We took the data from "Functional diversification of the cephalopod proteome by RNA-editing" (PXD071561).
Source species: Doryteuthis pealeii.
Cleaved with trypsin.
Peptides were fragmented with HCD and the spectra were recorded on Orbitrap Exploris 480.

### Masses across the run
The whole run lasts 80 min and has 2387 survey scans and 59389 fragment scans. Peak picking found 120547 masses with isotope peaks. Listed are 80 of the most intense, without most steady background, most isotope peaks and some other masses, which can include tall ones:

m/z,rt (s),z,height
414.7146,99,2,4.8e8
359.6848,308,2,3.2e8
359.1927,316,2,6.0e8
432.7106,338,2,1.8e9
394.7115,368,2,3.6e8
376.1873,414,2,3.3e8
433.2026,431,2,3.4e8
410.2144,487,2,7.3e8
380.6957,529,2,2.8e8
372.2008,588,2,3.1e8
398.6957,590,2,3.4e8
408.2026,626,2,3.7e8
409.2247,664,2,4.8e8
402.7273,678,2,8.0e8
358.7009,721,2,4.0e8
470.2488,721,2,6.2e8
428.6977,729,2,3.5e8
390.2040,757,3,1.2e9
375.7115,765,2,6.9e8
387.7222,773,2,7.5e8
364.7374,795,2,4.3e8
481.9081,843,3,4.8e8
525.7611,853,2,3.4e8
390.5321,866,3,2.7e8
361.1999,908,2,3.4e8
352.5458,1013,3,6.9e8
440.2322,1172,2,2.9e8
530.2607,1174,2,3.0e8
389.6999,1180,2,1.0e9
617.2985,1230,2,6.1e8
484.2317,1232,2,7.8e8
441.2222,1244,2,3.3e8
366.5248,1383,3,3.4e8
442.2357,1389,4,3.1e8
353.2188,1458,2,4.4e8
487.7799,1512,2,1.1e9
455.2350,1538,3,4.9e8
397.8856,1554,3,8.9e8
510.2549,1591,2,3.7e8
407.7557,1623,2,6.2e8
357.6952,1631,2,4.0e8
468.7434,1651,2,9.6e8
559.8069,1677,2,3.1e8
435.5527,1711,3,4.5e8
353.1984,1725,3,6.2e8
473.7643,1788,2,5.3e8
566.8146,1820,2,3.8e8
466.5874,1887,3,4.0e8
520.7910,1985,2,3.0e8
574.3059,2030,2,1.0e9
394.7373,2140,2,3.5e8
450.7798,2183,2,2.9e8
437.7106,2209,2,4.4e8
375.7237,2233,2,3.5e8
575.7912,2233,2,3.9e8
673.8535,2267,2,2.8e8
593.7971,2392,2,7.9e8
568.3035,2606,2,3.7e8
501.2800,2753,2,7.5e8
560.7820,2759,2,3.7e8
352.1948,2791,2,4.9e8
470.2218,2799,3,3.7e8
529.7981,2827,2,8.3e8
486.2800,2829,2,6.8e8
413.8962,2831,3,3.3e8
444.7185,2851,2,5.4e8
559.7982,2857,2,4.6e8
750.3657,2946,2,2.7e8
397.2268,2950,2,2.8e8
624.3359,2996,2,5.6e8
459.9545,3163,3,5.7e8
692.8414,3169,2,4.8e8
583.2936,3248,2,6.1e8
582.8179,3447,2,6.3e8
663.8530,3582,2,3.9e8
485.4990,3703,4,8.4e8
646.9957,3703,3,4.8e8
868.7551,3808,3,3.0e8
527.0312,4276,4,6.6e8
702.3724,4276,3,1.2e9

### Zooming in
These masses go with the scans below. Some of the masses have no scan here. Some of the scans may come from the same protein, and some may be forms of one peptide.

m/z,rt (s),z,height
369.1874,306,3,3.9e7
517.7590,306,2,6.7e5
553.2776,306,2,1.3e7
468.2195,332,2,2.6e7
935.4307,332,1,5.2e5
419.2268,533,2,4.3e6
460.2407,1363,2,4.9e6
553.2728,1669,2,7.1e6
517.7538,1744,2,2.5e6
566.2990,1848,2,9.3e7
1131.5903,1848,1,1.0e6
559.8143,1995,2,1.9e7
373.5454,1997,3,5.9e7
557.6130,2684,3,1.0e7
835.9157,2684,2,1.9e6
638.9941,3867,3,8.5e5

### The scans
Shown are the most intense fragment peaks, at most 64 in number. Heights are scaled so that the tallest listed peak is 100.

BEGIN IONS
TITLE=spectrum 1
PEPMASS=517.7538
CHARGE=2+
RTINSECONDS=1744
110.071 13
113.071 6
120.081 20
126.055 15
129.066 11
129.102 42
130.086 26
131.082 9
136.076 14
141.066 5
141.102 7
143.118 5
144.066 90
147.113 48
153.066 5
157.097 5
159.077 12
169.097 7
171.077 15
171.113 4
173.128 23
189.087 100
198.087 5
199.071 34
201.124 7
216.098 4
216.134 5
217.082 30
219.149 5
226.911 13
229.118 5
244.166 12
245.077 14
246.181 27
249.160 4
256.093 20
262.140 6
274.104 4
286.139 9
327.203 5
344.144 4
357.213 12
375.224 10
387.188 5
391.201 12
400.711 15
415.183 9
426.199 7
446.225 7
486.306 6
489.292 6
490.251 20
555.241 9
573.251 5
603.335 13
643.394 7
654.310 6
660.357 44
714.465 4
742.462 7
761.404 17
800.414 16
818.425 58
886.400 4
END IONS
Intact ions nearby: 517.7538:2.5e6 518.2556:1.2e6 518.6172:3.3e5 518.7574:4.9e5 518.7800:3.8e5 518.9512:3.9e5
Fragment annotation: 147.113 [y1], 246.181 [y2], 375.224 [y3], 490.251 [y4], 603.335 [y5], 660.357 [y6], 761.404 [y7], 818.425 [y8], 217.082 [b2], 274.104 [b3], 129.102 [y1-H2O], 130.086 [y1-NH3], 357.213 [y3-H2O], 800.414 [y8-H2O], 400.711 [y8-H2O++], 199.071 [b2-H2O], 256.093 [b3-H2O], 189.087 [a2], 131.082 [int. TG-CO], 141.066 [int. TG-H2O], 143.118 [int. GL-CO], 159.077 [int. TG], 171.113 [int. GL], 198.087 [int. GTG-H2O], 201.124 [int. LD-CO], 216.098 [int. GTG], 229.118 [int. LD], 245.077 [int. DE], 286.139 [int. GLD], 344.144 [int. DEV], 387.188 [int. TGLD], 415.183 [int. GLDE]
Assignment: DTGTGLDEVK
Probability: 0.99

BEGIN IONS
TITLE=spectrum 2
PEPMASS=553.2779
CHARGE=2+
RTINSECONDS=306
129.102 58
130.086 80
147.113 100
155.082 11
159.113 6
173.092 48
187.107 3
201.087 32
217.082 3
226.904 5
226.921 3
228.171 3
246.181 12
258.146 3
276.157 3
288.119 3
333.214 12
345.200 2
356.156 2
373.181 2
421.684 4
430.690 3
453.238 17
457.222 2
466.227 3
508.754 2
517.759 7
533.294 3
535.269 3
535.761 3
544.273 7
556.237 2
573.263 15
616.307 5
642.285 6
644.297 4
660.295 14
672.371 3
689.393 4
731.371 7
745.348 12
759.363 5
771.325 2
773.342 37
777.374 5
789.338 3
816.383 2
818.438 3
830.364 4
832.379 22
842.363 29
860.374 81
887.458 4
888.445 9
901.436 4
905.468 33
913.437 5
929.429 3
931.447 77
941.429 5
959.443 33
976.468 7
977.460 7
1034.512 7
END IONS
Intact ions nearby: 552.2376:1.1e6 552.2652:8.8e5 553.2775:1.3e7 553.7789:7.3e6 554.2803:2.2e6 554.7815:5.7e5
Fragment annotation: 147.113 [y1], 246.181 [y2], 333.214 [y3], 533.294 [y5], 689.393 [y6], 345.200 [y6++], 818.438 [y7], 905.468 [y8], 453.238 [y8++], 1034.512 [y9], 517.759 [y9++], 201.087 [b2], 288.119 [b3], 573.263 [b5], 644.297 [b6], 773.342 [b7], 860.374 [b8], 430.690 [b8++], 959.443 [b9], 129.102 [y1-H2O], 130.086 [y1-NH3], 228.171 [y2-H2O], 258.146 [y5-H2O++], 672.371 [y6-NH3], 887.458 [y8-H2O], 888.445 [y8-NH3], 508.754 [y9-H2O++], 556.237 [b5-NH3], 842.363 [b8-H2O], 421.684 [b8-H2O++], 941.429 [b9-H2O], 173.092 [a2], 616.307 [a6], 745.348 [a7], 832.379 [a8], 931.447 [a9], 544.273 [precursor-H2O++], 159.113 [int. SV-CO], 187.107 [int. SV], 217.082 [int. ES], 373.181 [int. SER]
Assignment: AESERAESVK
Probability: 0.99

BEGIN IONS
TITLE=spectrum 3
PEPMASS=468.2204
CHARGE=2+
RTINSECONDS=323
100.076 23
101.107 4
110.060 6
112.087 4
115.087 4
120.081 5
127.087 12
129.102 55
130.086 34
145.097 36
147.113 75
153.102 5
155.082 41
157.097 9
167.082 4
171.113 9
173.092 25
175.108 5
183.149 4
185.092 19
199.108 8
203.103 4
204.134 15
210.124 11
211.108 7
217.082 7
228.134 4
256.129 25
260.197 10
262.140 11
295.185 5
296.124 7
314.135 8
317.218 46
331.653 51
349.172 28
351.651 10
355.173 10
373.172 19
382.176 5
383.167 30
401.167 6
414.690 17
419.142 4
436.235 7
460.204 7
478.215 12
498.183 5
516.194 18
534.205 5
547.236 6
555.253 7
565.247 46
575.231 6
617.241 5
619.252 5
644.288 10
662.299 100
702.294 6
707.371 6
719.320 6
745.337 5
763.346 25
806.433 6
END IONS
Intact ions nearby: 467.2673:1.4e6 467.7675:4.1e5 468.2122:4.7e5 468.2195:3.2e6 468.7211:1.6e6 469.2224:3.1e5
Fragment annotation: 147.113 [y1], 262.140 [y2], 349.172 [y3], 478.215 [y4], 565.247 [y5], 662.299 [y6], 331.653 [y6++], 763.346 [y7], 382.176 [y7++], 173.092 [b2], 129.102 [y1-H2O], 130.086 [y1-NH3], 460.204 [y4-H2O], 547.236 [y5-H2O], 644.288 [y6-H2O], 745.337 [y7-H2O], 373.172 [y7-H2O++], 155.082 [b2-H2O], 256.129 [b3-H2O], 145.097 [a2], 157.097 [int. PS-CO], 167.082 [int. PS-H2O], 171.113 [int. TP-CO], 175.108 [int. TT-CO], 185.092 [int. PS], 199.108 [int. TP], 203.103 [int. TT], 217.082 [int. SE], 296.124 [int. PSE-H2O], 314.135 [int. PSE], 401.167 [int. PSES], 419.142 [int. SESD], 516.194 [int. PSESD], 101.107 [imm. K]
Assignment: ATTPSESDK
Probability: 0.99

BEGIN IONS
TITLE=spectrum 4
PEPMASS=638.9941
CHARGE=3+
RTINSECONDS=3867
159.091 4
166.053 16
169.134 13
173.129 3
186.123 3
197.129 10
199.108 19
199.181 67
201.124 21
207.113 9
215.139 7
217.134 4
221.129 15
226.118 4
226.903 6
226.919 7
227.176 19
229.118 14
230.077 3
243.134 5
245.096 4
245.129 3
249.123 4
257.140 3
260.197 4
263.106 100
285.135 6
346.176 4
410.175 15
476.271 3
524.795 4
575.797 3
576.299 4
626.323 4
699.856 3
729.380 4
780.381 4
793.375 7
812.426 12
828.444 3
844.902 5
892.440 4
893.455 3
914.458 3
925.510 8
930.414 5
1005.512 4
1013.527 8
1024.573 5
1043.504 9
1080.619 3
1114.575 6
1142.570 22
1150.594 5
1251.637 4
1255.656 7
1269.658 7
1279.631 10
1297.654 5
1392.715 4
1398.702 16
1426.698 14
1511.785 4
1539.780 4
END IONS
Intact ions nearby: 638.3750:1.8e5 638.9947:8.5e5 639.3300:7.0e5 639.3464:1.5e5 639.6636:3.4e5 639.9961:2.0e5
Fragment annotation: 166.053 [y1], 263.106 [y2], 410.175 [y3], 780.381 [y13++], 844.902 [y14++], 227.176 [b2], 914.458 [b8], 199.108 [y2-CH4SO], 245.096 [y2-H2O], 346.176 [y3-CH4SO], 892.440 [y15-H2O++], 199.181 [a2], 215.139 [int. LE-CO], 217.134 [int. FP-CO], 243.134 [int. LE], 245.129 [int. FP], 257.140 [int. HF-CO], 285.135 [int. HF]
Assignment: LLEGEESRIELVHFPM[Oxidation]
Probability: 0.90

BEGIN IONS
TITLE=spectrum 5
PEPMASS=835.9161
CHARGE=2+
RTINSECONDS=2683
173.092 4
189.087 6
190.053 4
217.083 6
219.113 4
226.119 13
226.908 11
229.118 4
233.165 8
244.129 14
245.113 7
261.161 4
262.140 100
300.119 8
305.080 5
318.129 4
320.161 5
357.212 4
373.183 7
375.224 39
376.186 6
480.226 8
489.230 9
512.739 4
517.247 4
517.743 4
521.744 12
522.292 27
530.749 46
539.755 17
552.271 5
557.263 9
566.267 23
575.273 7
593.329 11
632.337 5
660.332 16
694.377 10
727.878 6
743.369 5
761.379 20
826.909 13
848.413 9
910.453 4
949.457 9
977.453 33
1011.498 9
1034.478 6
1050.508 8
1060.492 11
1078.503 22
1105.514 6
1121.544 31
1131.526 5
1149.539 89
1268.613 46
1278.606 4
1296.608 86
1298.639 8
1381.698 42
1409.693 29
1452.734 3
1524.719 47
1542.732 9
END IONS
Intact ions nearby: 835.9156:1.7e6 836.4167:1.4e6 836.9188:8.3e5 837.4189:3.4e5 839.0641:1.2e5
Fragment annotation: 262.140 [y2], 375.224 [y3], 522.292 [y4], 593.329 [y5], 694.377 [y6], 910.453 [y8], 1011.498 [y9], 1298.639 [y12], 727.878 [y13++], 217.083 [b2], 373.183 [b3], 660.332 [b6], 761.379 [b7], 848.413 [b8], 977.453 [b9], 489.230 [b9++], 1078.503 [b10], 539.755 [b10++], 1149.539 [b11], 575.273 [b11++], 1296.608 [b12], 1409.693 [b13], 1524.719 [b14], 244.129 [y2-H2O], 245.113 [y2-NH3], 357.212 [y3-H2O], 743.369 [b7-H2O], 480.226 [b9-H2O++], 1060.492 [b10-H2O], 530.749 [b10-H2O++], 1131.526 [b11-H2O], 566.267 [b11-H2O++], 1278.606 [b12-H2O], 189.087 [a2], 632.337 [a6], 949.457 [a9], 1050.508 [a10], 1121.544 [a11], 1268.613 [a12], 1381.698 [a13], 826.909 [precursor-H2O++], 173.092 [int. TA], 219.113 [int. AF], 229.118 [int. ID], 233.165 [int. FI-CO], 261.161 [int. FI], 300.119 [int. TSE-H2O], 318.129 [int. TSE], 320.161 [int. TAF], 376.186 [int. FID]
Assignment: SERSSITSETAFIDK
Probability: 0.99

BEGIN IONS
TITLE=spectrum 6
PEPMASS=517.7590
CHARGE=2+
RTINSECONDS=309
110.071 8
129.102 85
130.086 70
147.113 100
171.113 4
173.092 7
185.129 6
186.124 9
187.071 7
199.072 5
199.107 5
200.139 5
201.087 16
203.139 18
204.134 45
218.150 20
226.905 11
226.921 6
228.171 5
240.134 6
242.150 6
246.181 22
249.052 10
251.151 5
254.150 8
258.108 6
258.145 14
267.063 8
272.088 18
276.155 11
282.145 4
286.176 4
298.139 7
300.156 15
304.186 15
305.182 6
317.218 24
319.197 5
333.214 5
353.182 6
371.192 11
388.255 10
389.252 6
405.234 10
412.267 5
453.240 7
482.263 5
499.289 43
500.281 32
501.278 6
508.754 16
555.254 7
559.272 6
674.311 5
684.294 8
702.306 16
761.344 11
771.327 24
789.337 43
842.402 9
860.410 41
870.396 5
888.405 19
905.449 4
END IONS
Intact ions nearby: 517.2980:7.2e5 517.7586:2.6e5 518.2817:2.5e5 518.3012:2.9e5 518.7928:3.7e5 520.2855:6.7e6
Against scan 2, the neutral mass is about 71.04 Da lighter. The two peak together, so the shorter may have broken off the longer in the ion source. Recurring here: scan 2's y1, y2, y3 and y8++. Shifted by that mass: scan 2's b7 to 702.306 (b6 here), b8 to 789.337 (b7 here), b9 to 888.405 (b8 here).
Fragment annotation: 147.113 [y1], 246.181 [y2], 333.214 [y3], 453.240 [y8++], 702.306 [b6], 789.337 [b7], 888.405 [b8], 129.102 [y1-H2O], 130.086 [y1-NH3], 228.171 [y2-H2O], 258.145 [y5-H2O++], 199.072 [b2-H2O], 555.254 [b5-H2O], 684.294 [b6-H2O], 771.327 [b7-H2O], 870.396 [b8-H2O], 674.311 [a6], 761.344 [a7], 860.410 [a8], 508.754 [precursor-H2O++]
Assignment: ESERAESVK
Probability: 0.99

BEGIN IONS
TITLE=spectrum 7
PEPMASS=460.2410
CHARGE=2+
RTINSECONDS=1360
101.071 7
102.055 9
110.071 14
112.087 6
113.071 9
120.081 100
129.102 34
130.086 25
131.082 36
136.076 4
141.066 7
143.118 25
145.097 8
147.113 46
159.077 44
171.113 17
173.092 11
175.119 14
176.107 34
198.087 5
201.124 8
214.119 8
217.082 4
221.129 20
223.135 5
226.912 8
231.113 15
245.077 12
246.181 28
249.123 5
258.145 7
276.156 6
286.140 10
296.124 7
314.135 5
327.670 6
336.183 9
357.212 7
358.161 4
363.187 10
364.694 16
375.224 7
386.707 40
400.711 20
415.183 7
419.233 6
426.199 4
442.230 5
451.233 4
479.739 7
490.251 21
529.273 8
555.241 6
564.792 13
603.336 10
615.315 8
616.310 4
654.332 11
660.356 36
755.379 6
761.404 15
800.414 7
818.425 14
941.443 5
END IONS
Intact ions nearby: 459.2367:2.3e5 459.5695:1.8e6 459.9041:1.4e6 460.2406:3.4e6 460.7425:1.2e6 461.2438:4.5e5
Relative to scan 1, the neutral mass is about 115.03 Da lighter. Shared peaks include scan 1's y1, y2, y3, y4, y5, y6, y7 and y8. Shifted by that mass: that scan's b3 to 159.077 (b2 here).
Fragment annotation: 147.113 [y1], 246.181 [y2], 375.224 [y3], 490.251 [y4], 603.336 [y5], 660.356 [y6], 761.404 [y7], 818.425 [y8], 159.077 [b2], 129.102 [y1-H2O], 130.086 [y1-NH3], 357.212 [y3-H2O], 800.414 [y8-H2O], 400.711 [y8-H2O++], 141.066 [b2-H2O], 131.082 [a2], 451.233 [precursor-H2O++], 286.140 [int. GLD], 358.161 [int. LDE], 415.183 [int. GLDE], 102.055 [imm. E]
Assignment: TGTGLDEVK
Probability: 0.99

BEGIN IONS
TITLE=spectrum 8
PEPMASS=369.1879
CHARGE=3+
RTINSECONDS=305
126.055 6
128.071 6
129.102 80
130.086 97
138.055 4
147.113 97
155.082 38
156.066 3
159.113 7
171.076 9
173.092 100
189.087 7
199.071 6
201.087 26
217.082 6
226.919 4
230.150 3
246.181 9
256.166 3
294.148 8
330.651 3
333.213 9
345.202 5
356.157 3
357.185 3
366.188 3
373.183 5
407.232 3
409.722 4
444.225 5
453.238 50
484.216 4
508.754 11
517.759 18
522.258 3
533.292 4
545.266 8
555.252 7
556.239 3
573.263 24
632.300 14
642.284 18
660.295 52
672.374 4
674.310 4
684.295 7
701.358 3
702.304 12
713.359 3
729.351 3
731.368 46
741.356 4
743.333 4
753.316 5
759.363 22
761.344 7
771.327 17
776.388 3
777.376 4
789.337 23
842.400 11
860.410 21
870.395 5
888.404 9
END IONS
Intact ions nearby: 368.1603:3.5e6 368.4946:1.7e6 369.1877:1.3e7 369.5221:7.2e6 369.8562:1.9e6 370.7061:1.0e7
Same neutral mass as scan 2, in a different charge state and at about the same time. The peaks in common include that scan's b5, y1, y2, y3, y5, y6++, y8++ and y9++.
Fragment annotation: 147.113 [y1], 246.181 [y2], 333.213 [y3], 533.292 [y5], 345.202 [y6++], 409.722 [y7++], 453.238 [y8++], 517.759 [y9++], 201.087 [b2], 573.263 [b5], 129.102 [y1-H2O], 130.086 [y1-NH3], 672.374 [y6-NH3], 508.754 [y9-H2O++], 555.252 [b5-H2O], 556.239 [b5-NH3], 173.092 [a2], 545.266 [a5], 189.087 [int. ES-CO], 199.071 [int. ES-H2O], 217.082 [int. ES], 373.183 [int. SER]
Assignment: AESERAESVK
Probability: 0.99

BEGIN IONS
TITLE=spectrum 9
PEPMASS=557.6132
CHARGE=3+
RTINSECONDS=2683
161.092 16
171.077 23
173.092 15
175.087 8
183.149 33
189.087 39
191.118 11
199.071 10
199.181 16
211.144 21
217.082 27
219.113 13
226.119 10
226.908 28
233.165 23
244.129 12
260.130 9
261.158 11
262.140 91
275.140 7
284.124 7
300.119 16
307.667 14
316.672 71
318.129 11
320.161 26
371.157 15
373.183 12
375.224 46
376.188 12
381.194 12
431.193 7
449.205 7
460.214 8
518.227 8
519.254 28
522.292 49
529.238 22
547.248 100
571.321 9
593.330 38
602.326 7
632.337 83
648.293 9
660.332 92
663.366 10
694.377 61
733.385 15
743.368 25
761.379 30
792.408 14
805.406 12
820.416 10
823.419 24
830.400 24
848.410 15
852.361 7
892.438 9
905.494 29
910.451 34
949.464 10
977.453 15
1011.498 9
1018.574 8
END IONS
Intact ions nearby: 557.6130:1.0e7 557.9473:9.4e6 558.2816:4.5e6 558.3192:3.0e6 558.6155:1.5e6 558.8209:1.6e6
The same neutral mass as scan 5, in a different charge state and at about the same time. Shared peaks include that scan's b9, y2, y3, y4, y5, y6, y8 and y9.
Fragment annotation: 262.140 [y2], 375.224 [y3], 522.292 [y4], 593.330 [y5], 694.377 [y6], 823.419 [y7], 910.451 [y8], 1011.498 [y9], 217.082 [b2], 373.183 [b3], 460.214 [b4], 547.248 [b5], 660.332 [b6], 761.379 [b7], 381.194 [b7++], 848.410 [b8], 977.453 [b9], 244.129 [y2-H2O], 805.406 [y7-H2O], 892.438 [y8-H2O], 199.071 [b2-H2O], 529.238 [b5-H2O], 743.368 [b7-H2O], 830.400 [b8-H2O], 189.087 [a2], 519.254 [a5], 632.337 [a6], 733.385 [a7], 820.416 [a8], 949.464 [a9], 173.092 [int. TA], 191.118 [int. AF-CO], 219.113 [int. AF], 233.165 [int. FI-CO], 261.158 [int. FI], 300.119 [int. TSE-H2O], 318.129 [int. TSE], 320.161 [int. TAF], 376.188 [int. FID], 449.205 [int. ETAF]
Assignment: SERSSITSETAFIDK
Probability: 0.99

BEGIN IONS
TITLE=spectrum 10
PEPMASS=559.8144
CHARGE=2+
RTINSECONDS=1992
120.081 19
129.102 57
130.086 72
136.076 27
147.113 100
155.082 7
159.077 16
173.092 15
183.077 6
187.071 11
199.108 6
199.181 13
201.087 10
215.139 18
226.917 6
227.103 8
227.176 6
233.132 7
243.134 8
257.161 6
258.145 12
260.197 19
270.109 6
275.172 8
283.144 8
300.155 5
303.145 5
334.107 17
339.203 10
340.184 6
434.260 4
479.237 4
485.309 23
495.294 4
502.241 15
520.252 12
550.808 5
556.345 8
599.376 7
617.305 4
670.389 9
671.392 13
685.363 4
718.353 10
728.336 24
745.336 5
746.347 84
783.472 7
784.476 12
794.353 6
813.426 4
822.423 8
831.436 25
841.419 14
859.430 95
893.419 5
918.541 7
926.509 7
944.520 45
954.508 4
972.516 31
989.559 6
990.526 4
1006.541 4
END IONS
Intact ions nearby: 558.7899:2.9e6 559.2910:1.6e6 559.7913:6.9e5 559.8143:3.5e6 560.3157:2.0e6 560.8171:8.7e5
Fragment annotation: 147.113 [y1], 260.197 [y2], 599.376 [y5], 918.541 [y7], 495.294 [y8++], 201.087 [b2], 520.252 [b4], 617.305 [b5], 746.347 [b6], 859.430 [b7], 972.516 [b8], 129.102 [y1-H2O], 130.086 [y1-NH3], 183.077 [b2-H2O], 502.241 [b4-H2O], 728.336 [b6-H2O], 841.419 [b7-H2O], 954.508 [b8-H2O], 173.092 [a2], 718.353 [a6], 831.436 [a7], 944.520 [a8], 550.808 [precursor-H2O++], 199.108 [int. PE-CO], 199.181 [int. LI-CO], 215.139 [int. EL-CO], 227.103 [int. PE], 227.176 [int. LI], 243.134 [int. EL], 340.184 [int. PEL], 136.076 [imm. Y]
Assignment: EAYRPELIK
Probability: 0.99

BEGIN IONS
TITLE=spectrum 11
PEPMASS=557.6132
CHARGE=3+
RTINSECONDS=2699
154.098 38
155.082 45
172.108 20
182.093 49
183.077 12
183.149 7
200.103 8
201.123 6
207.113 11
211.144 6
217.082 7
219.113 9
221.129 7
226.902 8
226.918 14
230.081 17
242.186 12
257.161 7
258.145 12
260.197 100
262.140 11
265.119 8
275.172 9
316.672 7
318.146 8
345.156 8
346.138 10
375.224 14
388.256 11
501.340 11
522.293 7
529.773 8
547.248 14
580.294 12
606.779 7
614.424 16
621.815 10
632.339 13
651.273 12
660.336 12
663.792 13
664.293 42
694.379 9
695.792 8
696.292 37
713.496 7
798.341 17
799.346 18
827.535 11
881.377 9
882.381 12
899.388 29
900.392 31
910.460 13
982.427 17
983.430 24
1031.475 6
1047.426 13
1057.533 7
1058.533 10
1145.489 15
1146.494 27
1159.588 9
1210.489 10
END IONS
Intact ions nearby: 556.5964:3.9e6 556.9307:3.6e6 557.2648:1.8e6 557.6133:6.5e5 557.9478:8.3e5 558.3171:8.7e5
The same precursor as scan 9 and at about the same time. The peaks in common include that scan's b2, b5, b6, y2, y3, y4, y6 and y8.
Fragment annotation: 262.140 [y2], 375.224 [y3], 522.293 [y4], 694.379 [y6], 910.460 [y8], 217.082 [b2], 547.248 [b5], 660.336 [b6], 265.119 [b5-H2O++], 632.339 [a6]
Assignment: SERSSITSETAFIDK
Probability: 0.90

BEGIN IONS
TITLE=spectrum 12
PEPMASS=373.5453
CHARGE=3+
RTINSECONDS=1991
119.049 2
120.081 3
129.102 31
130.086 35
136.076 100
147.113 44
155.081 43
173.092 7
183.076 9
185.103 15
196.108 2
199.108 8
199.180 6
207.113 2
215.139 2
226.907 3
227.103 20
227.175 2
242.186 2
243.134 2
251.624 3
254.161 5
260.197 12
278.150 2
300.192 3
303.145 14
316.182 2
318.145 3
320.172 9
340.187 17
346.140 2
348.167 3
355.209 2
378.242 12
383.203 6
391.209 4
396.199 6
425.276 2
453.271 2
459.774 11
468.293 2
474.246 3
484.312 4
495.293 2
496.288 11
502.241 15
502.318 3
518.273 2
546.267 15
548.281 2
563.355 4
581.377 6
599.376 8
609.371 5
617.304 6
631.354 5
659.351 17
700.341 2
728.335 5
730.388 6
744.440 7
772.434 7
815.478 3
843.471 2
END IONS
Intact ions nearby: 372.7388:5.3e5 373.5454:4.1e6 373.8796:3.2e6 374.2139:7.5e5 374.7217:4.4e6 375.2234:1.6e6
Same neutral mass as scan 10, at another charge and at about the same time. Recurring here: scan 10's b5, y1, y2, y5 and y8++.
Fragment annotation: 147.113 [y1], 260.197 [y2], 502.318 [y4], 599.376 [y5], 300.192 [y5++], 378.242 [y6++], 459.774 [y7++], 495.293 [y8++], 617.304 [b5], 129.102 [y1-H2O], 130.086 [y1-NH3], 242.186 [y2-H2O], 484.312 [y4-H2O], 183.076 [b2-H2O], 346.140 [b3-H2O], 502.241 [b4-H2O], 251.624 [b4-H2O++], 728.335 [b6-H2O], 173.092 [a2], 199.108 [int. PE-CO], 199.180 [int. LI-CO], 215.139 [int. EL-CO], 227.103 [int. PE], 227.175 [int. LI], 243.134 [int. EL], 254.161 [int. RP], 320.172 [int. YR], 340.187 [int. PEL], 383.203 [int. RPE], 391.209 [int. AYR], 453.271 [int. PELI], 496.288 [int. RPEL], 546.267 [int. YRPE], 136.076 [imm. Y]
Assignment: EAYRPELIK
Probability: 0.99

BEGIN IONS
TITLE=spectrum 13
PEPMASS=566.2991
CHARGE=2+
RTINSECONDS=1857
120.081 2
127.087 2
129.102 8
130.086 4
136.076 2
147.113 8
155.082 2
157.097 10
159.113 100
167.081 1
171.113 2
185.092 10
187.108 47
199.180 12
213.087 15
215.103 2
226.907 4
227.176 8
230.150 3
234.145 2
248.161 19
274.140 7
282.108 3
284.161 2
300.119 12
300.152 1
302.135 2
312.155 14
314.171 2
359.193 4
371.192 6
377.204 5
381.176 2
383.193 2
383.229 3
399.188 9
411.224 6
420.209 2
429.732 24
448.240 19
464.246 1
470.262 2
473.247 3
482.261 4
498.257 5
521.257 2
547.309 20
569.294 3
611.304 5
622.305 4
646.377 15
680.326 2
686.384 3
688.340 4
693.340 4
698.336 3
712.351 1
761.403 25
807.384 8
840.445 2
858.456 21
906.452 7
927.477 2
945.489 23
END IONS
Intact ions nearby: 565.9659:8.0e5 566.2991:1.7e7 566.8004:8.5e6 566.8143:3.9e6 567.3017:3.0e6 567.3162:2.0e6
Fragment annotation: 147.113 [y1], 248.161 [y2], 377.204 [y3], 448.240 [y4], 547.309 [y5], 646.377 [y6], 761.403 [y7], 858.456 [y8], 429.732 [y8++], 945.489 [y9], 473.247 [y9++], 187.108 [b2], 274.140 [b3], 371.192 [b4], 129.102 [y1-H2O], 130.086 [y1-NH3], 230.150 [y2-H2O], 359.193 [y3-H2O], 840.445 [y8-H2O], 927.477 [y9-H2O], 464.246 [y9-H2O++], 159.113 [a2], 157.097 [int. SP-CO], 167.081 [int. SP-H2O], 171.113 [int. VA], 185.092 [int. SP], 213.087 [int. PD], 215.103 [int. DV], 282.108 [int. SPD-H2O], 284.161 [int. VSP], 300.119 [int. SPD], 302.135 [int. AET], 312.155 [int. PDV], 314.171 [int. DVV], 399.188 [int. VSPD], 411.224 [int. PDVV], 482.261 [int. PDVVA], 611.304 [int. PDVVAE]
Assignment: SVSPDVVAETK
Probability: 0.99

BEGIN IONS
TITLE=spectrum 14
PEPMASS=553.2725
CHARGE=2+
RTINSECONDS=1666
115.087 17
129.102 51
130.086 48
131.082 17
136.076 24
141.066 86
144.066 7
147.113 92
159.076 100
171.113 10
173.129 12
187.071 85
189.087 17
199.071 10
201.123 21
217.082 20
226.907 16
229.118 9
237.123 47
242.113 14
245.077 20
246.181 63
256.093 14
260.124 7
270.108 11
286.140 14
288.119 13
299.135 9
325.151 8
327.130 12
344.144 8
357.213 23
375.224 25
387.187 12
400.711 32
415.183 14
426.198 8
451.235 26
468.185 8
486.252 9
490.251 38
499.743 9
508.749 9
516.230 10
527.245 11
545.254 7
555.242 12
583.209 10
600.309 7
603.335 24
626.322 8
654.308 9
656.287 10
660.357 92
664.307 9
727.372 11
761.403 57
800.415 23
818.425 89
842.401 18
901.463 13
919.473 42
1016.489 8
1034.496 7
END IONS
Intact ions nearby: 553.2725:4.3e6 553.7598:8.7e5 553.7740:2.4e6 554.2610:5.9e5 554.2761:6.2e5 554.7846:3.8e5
Compared with scan 1, this peptide measures about 71.04 Da heavier. Recurring here: that scan's y1, y2, y3, y4, y5, y6, y7 and y8. Moved by the same mass: scan 1's b2 to 288.119 (b3 here).
Fragment annotation: 147.113 [y1], 246.181 [y2], 375.224 [y3], 490.251 [y4], 603.335 [y5], 660.357 [y6], 761.403 [y7], 818.425 [y8], 919.473 [y9], 1034.496 [y10], 187.071 [b2], 288.119 [b3], 129.102 [y1-H2O], 130.086 [y1-NH3], 357.213 [y3-H2O], 800.415 [y8-H2O], 400.711 [y8-H2O++], 901.463 [y9-H2O], 451.235 [y9-H2O++], 1016.489 [y10-H2O], 508.749 [y10-H2O++], 270.108 [b3-H2O], 327.130 [b4-H2O], 159.076 [a2], 260.124 [a3], 171.113 [int. GL], 189.087 [int. DT-CO], 199.071 [int. DT-H2O], 201.123 [int. LD-CO], 217.082 [int. DT], 229.118 [int. LD], 245.077 [int. DE], 286.140 [int. GLD], 344.144 [int. DEV], 387.187 [int. TGLD], 415.183 [int. GLDE]
Assignment: ADTGTGLDEVK
Probability: 0.99

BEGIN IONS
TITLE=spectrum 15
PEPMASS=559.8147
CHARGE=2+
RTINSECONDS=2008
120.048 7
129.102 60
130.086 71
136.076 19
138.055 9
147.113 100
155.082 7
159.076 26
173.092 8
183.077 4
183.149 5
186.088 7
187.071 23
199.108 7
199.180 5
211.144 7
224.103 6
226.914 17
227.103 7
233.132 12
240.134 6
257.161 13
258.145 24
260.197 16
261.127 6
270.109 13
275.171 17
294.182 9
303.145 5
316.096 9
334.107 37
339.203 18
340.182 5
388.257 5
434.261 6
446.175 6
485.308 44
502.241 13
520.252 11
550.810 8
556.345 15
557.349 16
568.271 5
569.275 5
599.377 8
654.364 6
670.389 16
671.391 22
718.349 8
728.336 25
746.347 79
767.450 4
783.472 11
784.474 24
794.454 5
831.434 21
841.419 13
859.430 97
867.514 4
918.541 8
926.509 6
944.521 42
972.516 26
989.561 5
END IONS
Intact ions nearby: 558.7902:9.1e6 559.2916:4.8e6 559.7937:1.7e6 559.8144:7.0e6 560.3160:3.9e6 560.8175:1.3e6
Same precursor as scan 10 and at about the same time. Shared peaks include that scan's b4, b6, b7, b8, y1, y2, y5 and y7.
Fragment annotation: 147.113 [y1], 260.197 [y2], 599.377 [y5], 918.541 [y7], 520.252 [b4], 746.347 [b6], 859.430 [b7], 972.516 [b8], 129.102 [y1-H2O], 130.086 [y1-NH3], 183.077 [b2-H2O], 502.241 [b4-H2O], 728.336 [b6-H2O], 841.419 [b7-H2O], 173.092 [a2], 718.349 [a6], 831.434 [a7], 944.521 [a8], 550.810 [precursor-H2O++], 199.108 [int. PE-CO], 227.103 [int. PE], 136.076 [imm. Y]
Assignment: EAYRPELIK
Probability: 0.99

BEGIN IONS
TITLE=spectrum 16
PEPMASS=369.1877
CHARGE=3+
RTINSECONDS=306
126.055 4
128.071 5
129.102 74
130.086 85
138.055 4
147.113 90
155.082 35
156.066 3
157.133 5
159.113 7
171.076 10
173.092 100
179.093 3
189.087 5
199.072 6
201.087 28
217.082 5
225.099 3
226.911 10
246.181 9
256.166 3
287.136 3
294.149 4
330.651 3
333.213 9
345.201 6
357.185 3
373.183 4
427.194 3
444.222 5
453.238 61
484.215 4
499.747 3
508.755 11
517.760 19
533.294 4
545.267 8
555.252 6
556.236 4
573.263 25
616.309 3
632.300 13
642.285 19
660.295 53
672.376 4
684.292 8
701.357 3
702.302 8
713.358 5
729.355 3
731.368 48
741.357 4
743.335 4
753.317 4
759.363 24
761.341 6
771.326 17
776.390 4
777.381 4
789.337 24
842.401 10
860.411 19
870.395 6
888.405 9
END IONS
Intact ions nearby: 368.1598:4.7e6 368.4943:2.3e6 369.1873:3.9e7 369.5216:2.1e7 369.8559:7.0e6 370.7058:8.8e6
The same neutral mass as scan 2, at another charge and at about the same time. Recurring here: that scan's b5, y1, y2, y3, y5, y6++, y8++ and y9++.
Fragment annotation: 147.113 [y1], 246.181 [y2], 333.213 [y3], 533.294 [y5], 345.201 [y6++], 453.238 [y8++], 517.760 [y9++], 201.087 [b2], 573.263 [b5], 287.136 [b5++], 129.102 [y1-H2O], 130.086 [y1-NH3], 508.755 [y9-H2O++], 555.252 [b5-H2O], 556.236 [b5-NH3], 173.092 [a2], 545.267 [a5], 189.087 [int. ES-CO], 199.072 [int. ES-H2O], 217.082 [int. ES], 373.183 [int. SER], 444.222 [int. SERA]
Assignment: AESERAESVK
Probability: 0.99

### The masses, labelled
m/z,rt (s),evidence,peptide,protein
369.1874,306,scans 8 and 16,AESERAESVK,NF220
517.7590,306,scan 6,ESERAESVK,NF220
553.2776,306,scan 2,AESERAESVK,NF220
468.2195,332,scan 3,ATTPSESDK,NF220
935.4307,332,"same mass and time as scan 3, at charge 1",ATTPSESDK,NF220
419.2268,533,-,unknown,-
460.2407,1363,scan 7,TGTGLDEVK,NF220
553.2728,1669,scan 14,ADTGTGLDEVK,NF220
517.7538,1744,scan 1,DTGTGLDEVK,NF220
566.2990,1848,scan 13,SVSPDVVAETK,NF220
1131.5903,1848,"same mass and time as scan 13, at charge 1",SVSPDVVAETK,NF220
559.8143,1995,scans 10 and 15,EAYRPELIK,NF220
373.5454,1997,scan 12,EAYRPELIK,NF220
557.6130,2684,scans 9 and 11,SERSSITSETAFIDK,NF220
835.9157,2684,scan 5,SERSSITSETAFIDK,NF220
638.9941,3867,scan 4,LLEGEESRIELVHFPM[Oxidation],NF220

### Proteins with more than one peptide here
- Scans 1, 2, 3, 4, 5, 6, 7, 8, 9, 10, 11, 12, 13, 14, 15 and 16: 10 peptides of Neurofilament protein (NF220, Q25388, Doryteuthis pealeii). These scans cover residues 441-456, 462-470, 491-501, 540-550, 606-624 and 630-644 of its 1200 residues.